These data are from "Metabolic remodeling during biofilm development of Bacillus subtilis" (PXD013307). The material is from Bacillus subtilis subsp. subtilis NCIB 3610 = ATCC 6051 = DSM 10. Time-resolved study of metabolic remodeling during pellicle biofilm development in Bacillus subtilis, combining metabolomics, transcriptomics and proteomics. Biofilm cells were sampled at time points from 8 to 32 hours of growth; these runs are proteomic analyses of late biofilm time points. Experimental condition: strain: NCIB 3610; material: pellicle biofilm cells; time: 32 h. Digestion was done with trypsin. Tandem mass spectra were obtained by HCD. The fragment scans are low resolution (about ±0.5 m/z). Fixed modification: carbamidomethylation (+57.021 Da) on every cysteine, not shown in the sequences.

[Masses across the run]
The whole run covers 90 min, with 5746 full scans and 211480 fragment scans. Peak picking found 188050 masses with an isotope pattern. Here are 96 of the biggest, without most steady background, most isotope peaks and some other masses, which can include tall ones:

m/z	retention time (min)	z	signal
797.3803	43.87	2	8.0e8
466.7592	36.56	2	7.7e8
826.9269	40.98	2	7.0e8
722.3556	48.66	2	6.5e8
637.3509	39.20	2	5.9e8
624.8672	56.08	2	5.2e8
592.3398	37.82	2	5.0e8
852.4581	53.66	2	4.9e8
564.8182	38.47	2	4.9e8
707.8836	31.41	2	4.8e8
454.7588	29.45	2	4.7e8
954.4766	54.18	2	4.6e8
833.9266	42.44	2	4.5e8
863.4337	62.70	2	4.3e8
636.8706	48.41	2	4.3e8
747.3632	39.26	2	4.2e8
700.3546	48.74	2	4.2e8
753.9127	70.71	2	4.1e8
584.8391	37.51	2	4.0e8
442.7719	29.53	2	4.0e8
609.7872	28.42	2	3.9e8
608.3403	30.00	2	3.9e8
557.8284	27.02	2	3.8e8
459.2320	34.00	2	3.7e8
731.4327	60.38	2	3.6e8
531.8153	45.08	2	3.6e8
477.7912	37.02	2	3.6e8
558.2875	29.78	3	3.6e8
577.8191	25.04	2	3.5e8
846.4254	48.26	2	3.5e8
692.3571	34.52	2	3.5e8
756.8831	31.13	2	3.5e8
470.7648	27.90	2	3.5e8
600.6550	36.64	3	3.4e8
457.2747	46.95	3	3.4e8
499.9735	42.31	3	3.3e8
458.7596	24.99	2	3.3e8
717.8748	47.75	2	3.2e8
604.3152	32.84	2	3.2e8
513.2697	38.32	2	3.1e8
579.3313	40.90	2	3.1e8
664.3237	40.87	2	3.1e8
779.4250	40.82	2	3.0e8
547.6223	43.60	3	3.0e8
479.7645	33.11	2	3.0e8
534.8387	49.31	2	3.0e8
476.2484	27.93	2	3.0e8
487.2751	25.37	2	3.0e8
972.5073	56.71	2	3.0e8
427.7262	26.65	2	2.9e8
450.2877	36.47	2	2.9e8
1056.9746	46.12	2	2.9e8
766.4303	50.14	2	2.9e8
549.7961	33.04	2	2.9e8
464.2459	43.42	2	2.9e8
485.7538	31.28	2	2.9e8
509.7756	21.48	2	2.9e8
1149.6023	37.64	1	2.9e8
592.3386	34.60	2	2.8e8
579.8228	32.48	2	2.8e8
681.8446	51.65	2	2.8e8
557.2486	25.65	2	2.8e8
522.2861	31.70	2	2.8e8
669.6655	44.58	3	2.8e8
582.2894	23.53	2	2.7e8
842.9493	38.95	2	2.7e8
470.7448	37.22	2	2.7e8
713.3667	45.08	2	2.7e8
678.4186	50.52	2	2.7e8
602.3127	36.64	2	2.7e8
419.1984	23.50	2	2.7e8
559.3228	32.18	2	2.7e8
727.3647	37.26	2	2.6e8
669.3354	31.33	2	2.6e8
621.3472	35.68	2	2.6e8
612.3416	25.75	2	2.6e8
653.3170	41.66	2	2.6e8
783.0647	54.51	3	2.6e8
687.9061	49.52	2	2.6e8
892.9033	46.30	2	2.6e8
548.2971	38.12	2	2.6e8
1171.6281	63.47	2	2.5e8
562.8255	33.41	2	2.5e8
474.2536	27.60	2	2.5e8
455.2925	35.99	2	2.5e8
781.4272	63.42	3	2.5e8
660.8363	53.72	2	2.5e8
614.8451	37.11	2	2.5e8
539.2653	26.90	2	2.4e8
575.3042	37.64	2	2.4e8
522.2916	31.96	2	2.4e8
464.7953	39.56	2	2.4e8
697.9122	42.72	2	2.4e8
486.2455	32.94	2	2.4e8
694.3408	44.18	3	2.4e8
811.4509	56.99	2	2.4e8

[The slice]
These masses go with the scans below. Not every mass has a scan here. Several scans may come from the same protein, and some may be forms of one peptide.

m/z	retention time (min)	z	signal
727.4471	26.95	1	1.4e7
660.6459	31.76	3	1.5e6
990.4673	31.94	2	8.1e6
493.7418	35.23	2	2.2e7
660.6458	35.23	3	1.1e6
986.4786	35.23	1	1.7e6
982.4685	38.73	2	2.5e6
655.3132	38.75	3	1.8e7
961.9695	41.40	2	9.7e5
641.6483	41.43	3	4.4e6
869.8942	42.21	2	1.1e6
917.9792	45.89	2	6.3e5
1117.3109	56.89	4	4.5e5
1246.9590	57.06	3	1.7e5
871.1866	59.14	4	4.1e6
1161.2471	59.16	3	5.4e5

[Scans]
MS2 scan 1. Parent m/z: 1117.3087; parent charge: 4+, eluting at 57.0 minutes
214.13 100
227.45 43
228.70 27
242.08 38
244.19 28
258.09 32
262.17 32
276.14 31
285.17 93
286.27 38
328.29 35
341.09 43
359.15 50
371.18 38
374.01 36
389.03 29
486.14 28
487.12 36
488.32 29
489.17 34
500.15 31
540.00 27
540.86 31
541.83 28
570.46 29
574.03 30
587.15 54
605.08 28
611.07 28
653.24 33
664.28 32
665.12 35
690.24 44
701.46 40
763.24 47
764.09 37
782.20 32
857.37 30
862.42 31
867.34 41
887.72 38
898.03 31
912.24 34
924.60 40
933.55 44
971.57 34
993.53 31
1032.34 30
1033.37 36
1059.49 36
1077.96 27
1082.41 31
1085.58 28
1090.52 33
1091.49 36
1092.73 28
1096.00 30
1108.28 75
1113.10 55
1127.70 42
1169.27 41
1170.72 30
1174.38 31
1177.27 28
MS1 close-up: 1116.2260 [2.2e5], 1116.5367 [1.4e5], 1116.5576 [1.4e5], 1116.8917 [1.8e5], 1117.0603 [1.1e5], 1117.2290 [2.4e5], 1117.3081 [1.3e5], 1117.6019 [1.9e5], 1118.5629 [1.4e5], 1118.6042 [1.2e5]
Putative IDs: no confident match

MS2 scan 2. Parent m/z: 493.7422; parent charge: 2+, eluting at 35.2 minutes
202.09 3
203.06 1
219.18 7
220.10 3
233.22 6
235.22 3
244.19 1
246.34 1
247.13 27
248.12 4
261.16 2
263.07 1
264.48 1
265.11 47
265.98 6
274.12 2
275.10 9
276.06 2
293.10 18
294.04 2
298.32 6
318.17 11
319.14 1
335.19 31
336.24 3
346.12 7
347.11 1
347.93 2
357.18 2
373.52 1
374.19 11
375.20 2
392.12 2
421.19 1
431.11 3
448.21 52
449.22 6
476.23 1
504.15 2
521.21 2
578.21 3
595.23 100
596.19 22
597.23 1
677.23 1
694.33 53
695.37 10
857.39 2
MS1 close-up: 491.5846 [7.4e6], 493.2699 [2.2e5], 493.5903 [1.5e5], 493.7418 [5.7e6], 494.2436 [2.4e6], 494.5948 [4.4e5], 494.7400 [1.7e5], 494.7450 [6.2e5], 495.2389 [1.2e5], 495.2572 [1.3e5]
Putative IDs:
  EYVFICR | 99%
Protein: Putative sulfurtransferase YtwF (ytwF, O32072)
Fragment annotation:
595.23: y4
694.33: y5
448.21: y3
265.11: a2
335.19: y2
596.19: y4 13C
293.10: b2
318.17: y2-NH3
374.19: b3-H2O
695.37: y5 13C
275.10: b2-H2O
298.32: y4²⁺
449.22: y3 13C
578.21: y4-NH3
431.11: y3-NH3
857.39: y6
392.12: b3
521.21: b4-H2O
375.20: b3-H2O 13C

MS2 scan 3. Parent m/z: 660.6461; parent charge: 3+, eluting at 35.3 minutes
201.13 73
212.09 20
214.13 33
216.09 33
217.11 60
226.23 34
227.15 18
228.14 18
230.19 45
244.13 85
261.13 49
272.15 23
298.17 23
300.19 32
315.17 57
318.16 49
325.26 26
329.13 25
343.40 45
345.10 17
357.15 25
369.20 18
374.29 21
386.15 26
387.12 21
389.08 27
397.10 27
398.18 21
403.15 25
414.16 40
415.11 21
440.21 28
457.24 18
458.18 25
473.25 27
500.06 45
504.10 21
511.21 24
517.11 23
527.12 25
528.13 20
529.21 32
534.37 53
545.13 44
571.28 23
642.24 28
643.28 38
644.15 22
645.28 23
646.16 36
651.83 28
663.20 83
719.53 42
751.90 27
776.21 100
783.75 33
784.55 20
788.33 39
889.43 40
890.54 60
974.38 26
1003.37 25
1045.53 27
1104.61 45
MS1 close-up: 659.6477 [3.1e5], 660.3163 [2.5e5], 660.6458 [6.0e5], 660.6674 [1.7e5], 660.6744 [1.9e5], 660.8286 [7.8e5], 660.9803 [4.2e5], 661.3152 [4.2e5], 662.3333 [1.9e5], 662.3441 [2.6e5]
Putative IDs:
  TVNVEGGMM(ox)AWEGETKPK | 50%
  TVNVEGGM(ox)MAWEGETKPK | 50%
Protein: Putative sulfurtransferase YtwF (ytwF, O32072)
Fragment annotation (best match):
244.13: y2
201.13: b2
890.54: y16²⁺
315.17: b3
719.53: y13²⁺
414.16: b4
788.33: b8 or y7
783.75: y14²⁺
473.25: y4
1045.53: y9
397.10: b4-NH3
974.38: y8
298.17: b3-NH3

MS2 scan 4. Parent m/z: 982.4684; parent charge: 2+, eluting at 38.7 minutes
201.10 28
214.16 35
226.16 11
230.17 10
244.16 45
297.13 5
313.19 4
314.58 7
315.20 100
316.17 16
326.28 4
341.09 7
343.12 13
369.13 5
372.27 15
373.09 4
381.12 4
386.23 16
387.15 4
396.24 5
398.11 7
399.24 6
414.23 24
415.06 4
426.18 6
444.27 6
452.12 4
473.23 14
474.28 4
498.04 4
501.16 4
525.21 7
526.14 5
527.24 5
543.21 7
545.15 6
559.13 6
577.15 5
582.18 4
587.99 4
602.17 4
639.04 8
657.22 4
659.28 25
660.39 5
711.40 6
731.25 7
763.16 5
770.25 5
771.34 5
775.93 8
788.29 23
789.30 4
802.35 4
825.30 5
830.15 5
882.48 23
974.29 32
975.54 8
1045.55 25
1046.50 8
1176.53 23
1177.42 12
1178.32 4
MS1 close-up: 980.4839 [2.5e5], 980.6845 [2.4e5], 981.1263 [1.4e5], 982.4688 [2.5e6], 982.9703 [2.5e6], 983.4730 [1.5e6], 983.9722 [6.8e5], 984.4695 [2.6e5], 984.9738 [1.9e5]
Putative IDs:
  TVNVEGGMMAWEGETKPK | 99%
Protein: Putative sulfurtransferase YtwF (ytwF, O32072)
Fragment annotation:
315.20: b3
244.16: y2
201.10: b2
659.28: y6
1045.55: y9
414.23: b4
882.48: y16²⁺
1176.53: y10 or b11
788.29: b8 or y7
386.23: a4
372.27: y3
473.23: y4
226.16: y2-H2O
775.93: y14²⁺
1046.50: y9 13C
543.21: b5
525.21: b5-H2O
711.40: y13²⁺
396.24: b4-H2O
297.13: b3-H2O
660.39: y6 13C
474.28: y4 13C
373.09: y3 13C
582.18: b6-H2O
602.17: y5
415.06: b4 13C
657.22: b7

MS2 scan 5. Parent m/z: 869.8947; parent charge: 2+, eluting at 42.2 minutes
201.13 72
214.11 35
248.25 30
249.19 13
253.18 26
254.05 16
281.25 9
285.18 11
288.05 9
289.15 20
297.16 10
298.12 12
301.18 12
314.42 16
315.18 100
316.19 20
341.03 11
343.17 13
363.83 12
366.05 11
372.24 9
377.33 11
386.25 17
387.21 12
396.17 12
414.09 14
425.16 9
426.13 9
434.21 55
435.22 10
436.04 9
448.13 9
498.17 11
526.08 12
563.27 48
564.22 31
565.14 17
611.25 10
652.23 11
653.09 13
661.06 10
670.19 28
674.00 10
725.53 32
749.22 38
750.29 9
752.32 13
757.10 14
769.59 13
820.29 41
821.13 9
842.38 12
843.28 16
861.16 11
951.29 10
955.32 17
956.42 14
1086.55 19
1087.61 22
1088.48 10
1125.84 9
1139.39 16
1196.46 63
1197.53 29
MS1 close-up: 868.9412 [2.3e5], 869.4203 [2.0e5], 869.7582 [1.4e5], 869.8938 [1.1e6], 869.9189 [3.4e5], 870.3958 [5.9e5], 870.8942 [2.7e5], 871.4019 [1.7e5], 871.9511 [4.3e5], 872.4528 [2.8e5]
Against scan 4, the neutral mass is about 225.15 Da lighter. Shared peaks include scan 4's b2, b3 and b4. Moved by the same mass: scan 4's y4 to 248.25 (y2 here), y5 to 377.33 (y3 here), y6 to 434.21 (y4 here), y9 to 820.29 (y7 here).
Putative IDs:
  TVNVEGGMMAWEGETK | 99%
Protein: Putative sulfurtransferase YtwF (ytwF, O32072)
Fragment annotation:
315.18: b3
201.13: b2
1196.46: y11
434.21: y4
563.27: y5
820.29: y7
749.22: y6
248.25: y2
1197.53: y11 13C
386.25: a4
1139.39: y10
414.09: b4
298.12: b3-NH3
396.17: b4-H2O
861.16: prec-H2O²⁺
377.33: y3
435.22: y4 13C
297.16: b3-H2O
951.29: y8
750.29: y6 13C
821.13: y7 13C

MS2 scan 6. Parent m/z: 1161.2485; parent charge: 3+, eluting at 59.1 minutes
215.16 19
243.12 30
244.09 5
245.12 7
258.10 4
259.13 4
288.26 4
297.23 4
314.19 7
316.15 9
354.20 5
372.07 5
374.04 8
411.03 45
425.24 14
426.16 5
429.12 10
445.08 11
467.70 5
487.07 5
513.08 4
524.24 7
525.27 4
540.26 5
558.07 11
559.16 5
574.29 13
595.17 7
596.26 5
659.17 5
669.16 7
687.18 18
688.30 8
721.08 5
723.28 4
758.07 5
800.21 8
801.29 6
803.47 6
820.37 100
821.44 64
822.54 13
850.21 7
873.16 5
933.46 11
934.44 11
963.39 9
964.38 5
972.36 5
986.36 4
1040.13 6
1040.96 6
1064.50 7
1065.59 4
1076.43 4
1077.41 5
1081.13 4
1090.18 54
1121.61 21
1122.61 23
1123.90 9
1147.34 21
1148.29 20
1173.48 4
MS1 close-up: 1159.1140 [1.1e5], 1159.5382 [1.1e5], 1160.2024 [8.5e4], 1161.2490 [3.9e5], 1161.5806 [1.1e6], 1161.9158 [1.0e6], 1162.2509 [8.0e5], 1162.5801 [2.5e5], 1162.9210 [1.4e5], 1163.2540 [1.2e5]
Putative IDs:
  IEADEELYLIDVREDEEVAEGMIPQAVHIR | 99%
Protein: Putative sulfurtransferase YtwF (ytwF, O32072)
Fragment annotation:
820.37: y7
821.44: y7 13C
411.03: b4-H2O or y7²⁺
243.12: b2
1147.34: y20²⁺
1121.61: y10
215.16: a2 or b4²⁺
687.18: b6
425.24: y3
933.46: y8
558.07: b5
429.12: b4
963.39: b8
1123.90: y29³⁺
688.30: b6 13C
800.21: b7
669.16: b6-H2O
314.19: b3
1064.50: y9
524.24: y4
1040.13: y18²⁺
964.38: b8 13C
559.16: b5 13C
426.16: y3 13C
1076.43: b9
723.28: y6
1065.59: y9 13C
288.26: y2

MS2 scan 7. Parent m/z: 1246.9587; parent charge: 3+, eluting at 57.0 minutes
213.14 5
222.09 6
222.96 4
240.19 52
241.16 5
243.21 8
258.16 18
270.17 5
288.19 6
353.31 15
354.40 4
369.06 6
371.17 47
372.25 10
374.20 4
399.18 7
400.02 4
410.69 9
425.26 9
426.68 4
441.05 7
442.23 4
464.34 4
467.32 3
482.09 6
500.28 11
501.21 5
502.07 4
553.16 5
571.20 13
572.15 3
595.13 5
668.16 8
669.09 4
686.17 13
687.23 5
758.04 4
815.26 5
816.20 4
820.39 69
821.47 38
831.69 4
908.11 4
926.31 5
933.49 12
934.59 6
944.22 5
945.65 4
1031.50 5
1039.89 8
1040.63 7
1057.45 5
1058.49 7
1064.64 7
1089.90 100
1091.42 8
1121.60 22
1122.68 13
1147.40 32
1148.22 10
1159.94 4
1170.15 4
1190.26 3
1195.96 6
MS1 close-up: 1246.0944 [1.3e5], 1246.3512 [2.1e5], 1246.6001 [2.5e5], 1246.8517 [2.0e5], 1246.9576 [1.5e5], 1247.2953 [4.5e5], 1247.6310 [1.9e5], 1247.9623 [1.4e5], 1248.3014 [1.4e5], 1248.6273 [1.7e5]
Relative to scan 6, the neutral mass is about 257.13 Da heavier. Recurring here: scan 6's y2, y3, y7, y8, y9, y10, y18²⁺ and y20²⁺. Shifted by that mass: that scan's b2 to 500.28 (b4 here), b3 to 571.20 (b5 here), b4 to 686.17 (b6 here), b5 to 815.26 (b7 here), b7 to 1057.45 (b9 here).
Putative IDs:
  EKIEADEELYLIDVREDEEVAEGMIPQAVHIR | 99%
Protein: Putative sulfurtransferase YtwF (ytwF, O32072)
Fragment annotation:
1089.90: y19²⁺
820.39: y7
240.19: b2-H2O
371.17: b3
821.47: y7 13C
1147.40: y20²⁺
1121.60: y10
258.16: b2
686.17: b6
571.20: b5
1122.68: y10 13C
933.49: y8
500.28: b4
372.25: b3 13C
425.26: y3
410.69: y7²⁺
1039.89: y18²⁺
1064.64: y9
288.19: y2
934.59: y8 13C
501.21: b4 13C
815.26: b7
1057.45: b9
213.14: y3²⁺
687.23: b6 13C
270.17: y2-H2O
1159.94: b19²⁺
572.15: b5 13C
467.32: y8²⁺

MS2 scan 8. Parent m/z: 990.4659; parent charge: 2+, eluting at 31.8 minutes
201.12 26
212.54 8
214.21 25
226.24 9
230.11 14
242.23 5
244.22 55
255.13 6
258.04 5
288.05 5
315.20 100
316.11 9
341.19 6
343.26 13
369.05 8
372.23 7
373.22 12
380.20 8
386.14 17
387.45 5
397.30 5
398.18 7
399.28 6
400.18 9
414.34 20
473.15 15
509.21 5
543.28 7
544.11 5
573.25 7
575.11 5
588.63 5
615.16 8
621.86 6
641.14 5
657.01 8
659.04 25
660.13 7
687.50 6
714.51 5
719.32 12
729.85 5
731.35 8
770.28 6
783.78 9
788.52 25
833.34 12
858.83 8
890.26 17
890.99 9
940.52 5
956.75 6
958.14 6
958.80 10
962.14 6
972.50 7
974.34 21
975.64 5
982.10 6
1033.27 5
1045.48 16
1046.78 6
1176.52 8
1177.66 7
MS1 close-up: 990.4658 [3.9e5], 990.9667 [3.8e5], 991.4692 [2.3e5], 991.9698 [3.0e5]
Compared with scan 4, this peptide measures about 16.00 Da heavier. The peaks in common include scan 4's b2, b3, b4, b5, y2, y3, y4 and y9. Moved by the same mass, divided by the ion's charge: scan 4's y13²⁺ to 719.32, y14²⁺ to 783.78, y16²⁺ to 890.26.
Putative IDs:
  TVNVEGGM(ox)MAWEGETKPK | 90%
  TVNVEGGMM(ox)AWEGETKPK | 10%
Protein: Putative sulfurtransferase YtwF (ytwF, O32072)
Fragment annotation (best match):
315.20: b3
244.22: y2
201.12: b2
788.52: y7
974.34: y8
414.34: b4
890.26: y16²⁺
386.14: a4
1045.48: y9
473.15: y4
833.34: y15²⁺
719.32: y13²⁺
783.78: y14²⁺
226.24: y2-H2O
1176.52: y10
1177.66: y10 13C
372.23: y3
543.28: b5
397.30: b4-NH3

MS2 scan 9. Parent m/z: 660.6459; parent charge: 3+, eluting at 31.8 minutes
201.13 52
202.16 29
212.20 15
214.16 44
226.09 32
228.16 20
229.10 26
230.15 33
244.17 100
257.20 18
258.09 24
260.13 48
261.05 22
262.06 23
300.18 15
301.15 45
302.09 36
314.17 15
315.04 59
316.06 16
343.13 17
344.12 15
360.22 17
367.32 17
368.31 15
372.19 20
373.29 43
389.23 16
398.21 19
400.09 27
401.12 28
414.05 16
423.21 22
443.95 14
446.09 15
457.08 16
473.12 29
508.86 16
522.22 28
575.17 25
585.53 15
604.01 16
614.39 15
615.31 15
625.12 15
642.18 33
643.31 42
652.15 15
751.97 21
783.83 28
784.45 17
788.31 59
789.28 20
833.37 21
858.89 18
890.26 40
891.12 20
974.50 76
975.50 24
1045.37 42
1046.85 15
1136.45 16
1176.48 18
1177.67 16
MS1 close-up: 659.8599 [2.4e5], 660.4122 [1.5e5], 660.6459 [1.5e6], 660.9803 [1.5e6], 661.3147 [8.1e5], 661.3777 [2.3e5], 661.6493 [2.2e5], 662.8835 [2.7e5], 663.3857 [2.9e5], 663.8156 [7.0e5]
The same neutral mass as scan 8, at another charge and at about the same time. Shared peaks include that scan's y4, y7, y8, y9, y10, y14²⁺, y15²⁺ and y16²⁺.
Putative IDs:
  TVNVEGGM(ox)MAWEGETKPK | 75%
  TVNVEGGMM(ox)AWEGETKPK | 25%
Protein: Putative sulfurtransferase YtwF (ytwF, O32072)
Fragment annotation (best match):
244.17: y2
974.50: y8
788.31: y7
315.04: b3
201.13: b2
1045.37: y9
890.26: y16²⁺
226.09: y2-H2O
473.12: y4
783.83: y14²⁺
975.50: y8 13C
833.37: y15²⁺
372.19: y3
789.28: y7 13C
1176.48: y10
414.05: b4
1177.67: y10 13C

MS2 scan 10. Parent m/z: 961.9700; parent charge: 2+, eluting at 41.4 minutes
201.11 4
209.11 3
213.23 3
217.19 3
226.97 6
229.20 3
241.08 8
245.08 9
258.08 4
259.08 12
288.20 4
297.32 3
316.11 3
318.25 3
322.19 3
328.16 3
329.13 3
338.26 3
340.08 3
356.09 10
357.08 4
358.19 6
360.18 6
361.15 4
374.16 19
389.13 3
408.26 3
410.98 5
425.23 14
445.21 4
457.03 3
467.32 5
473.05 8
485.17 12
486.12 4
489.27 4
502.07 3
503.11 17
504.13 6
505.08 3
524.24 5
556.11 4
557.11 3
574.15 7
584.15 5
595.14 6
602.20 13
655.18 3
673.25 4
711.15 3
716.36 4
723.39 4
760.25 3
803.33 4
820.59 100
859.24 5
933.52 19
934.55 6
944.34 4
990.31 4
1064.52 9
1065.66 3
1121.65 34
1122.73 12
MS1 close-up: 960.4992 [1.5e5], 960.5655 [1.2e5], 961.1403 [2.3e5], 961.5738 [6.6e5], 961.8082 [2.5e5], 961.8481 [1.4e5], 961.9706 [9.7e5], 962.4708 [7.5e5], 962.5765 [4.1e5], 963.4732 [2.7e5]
Compared with scan 6, this peptide measures about 1558.80 Da lighter. Shared peaks include that scan's y2, y3, y4, y6, y7, y8, y9 and y10.
Putative IDs:
  EDEEVAEGMIPQAVHIR | 99%
Protein: Putative sulfurtransferase YtwF (ytwF, O32072)
Fragment annotation:
820.59: y7
1121.65: y10
933.52: y8
374.16: b3
503.11: b4
425.23: y3
602.20: b5
485.17: b4-H2O
1122.73: y10 13C
356.09: b3-H2O
245.08: b2
1064.52: y9
574.15: a5
504.13: b4 13C
226.97: b2-H2O
934.55: y8 13C
859.24: b8
584.15: b5-H2O
524.24: y4
288.20: y2
486.12: b4-H2O 13C
803.33: y7-NH3
673.25: b6
990.31: b9
723.39: y6
408.26: y3-NH3
1065.66: y9 13C
655.18: b6-H2O
217.19: a2

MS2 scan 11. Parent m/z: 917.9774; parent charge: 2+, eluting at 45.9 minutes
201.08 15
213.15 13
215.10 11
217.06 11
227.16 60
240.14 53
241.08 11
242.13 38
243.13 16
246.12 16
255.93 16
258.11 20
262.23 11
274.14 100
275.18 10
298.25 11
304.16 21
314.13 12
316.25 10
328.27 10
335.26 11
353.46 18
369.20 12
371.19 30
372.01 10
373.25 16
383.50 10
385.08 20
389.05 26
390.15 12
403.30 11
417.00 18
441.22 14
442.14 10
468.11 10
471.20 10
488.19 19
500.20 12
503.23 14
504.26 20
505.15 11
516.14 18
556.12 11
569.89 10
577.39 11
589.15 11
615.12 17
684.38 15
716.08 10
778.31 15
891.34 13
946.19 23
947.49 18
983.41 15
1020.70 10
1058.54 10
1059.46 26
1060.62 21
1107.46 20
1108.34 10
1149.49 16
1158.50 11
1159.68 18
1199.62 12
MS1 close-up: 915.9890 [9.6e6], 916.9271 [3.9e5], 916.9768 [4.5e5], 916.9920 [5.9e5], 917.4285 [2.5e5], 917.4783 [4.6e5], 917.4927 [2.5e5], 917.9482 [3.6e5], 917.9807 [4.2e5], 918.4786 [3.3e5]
Compared with scan 7, the neutral mass is about 1903.91 Da lighter. Recurring here: that scan's b2, b3 and b4.
Putative IDs:
  EKIEADEELYLIDVR | 99%
Protein: Putative sulfurtransferase YtwF (ytwF, O32072)
Fragment annotation:
274.14: y2
240.14: b2-H2O
371.19: b3
389.05: y3
258.11: b2
1149.49: y9
778.31: y6
891.34: y7
500.20: b4
372.01: b3 13C

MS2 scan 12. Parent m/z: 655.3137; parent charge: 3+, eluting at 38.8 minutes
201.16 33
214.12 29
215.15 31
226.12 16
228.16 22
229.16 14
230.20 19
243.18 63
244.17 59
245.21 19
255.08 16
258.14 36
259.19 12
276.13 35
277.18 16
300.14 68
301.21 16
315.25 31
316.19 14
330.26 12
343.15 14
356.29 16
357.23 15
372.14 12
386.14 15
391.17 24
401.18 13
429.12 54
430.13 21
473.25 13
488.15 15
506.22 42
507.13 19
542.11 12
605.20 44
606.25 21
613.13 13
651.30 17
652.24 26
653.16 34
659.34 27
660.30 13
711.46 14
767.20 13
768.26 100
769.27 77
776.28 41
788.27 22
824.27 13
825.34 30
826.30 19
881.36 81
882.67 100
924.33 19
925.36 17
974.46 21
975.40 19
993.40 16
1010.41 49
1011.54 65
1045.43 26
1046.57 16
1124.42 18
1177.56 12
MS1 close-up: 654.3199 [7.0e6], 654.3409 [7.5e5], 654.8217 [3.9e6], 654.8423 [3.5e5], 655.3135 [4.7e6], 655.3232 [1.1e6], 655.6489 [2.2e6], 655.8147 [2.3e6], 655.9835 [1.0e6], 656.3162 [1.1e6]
Same neutral mass as scan 4, in a different charge state and at about the same time. Shared peaks include that scan's y2, y3, y4, y6, y9, y13²⁺, y14²⁺ and y16²⁺.
Putative IDs:
  TVNVEGGMMAWEGETKPK | 99%
Protein: Putative sulfurtransferase YtwF (ytwF, O32072)
Fragment annotation:
882.67: y16²⁺
244.17: y2
776.28: y14²⁺
653.16: b12²⁺
201.16: b2
315.25: b3
825.34: y15²⁺
659.34: y6
1045.43: y9
974.46: y8
1046.57: y9 13C
226.12: y2-H2O
711.46: y13²⁺
660.30: y6 13C
473.25: y4
372.14: y3
330.26: y6²⁺

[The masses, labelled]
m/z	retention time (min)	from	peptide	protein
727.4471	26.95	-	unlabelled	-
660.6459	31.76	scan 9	TVNVEGGM(ox)MAWEGETKPK (site uncertain)	ytwF
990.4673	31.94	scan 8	TVNVEGGM(ox)MAWEGETKPK (site uncertain)	ytwF
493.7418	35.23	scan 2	EYVFICR	ytwF
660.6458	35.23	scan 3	TVNVEGGMM(ox)AWEGETKPK (site uncertain)	ytwF
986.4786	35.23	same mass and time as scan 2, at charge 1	EYVFICR	ytwF
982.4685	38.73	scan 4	TVNVEGGMMAWEGETKPK	ytwF
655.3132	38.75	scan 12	TVNVEGGMMAWEGETKPK	ytwF
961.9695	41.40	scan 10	EDEEVAEGMIPQAVHIR	ytwF
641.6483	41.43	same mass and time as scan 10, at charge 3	EDEEVAEGMIPQAVHIR	ytwF
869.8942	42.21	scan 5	TVNVEGGMMAWEGETK	ytwF
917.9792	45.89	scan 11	EKIEADEELYLIDVR	ytwF
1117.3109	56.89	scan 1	unlabelled	-
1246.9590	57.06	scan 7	EKIEADEELYLIDVREDEEVAEGMIPQAVHIR	ytwF
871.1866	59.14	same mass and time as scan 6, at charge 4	IEADEELYLIDVREDEEVAEGMIPQAVHIR	ytwF
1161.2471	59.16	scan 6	IEADEELYLIDVREDEEVAEGMIPQAVHIR	ytwF

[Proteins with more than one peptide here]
- Scans 2, 3, 4, 5, 6, 7, 8, 9, 10, 11 and 12: 7 peptides of Putative sulfurtransferase YtwF (ytwF, O32072). These scans cover residues 13-44, 60-66 and 85-102 of its 103 residues.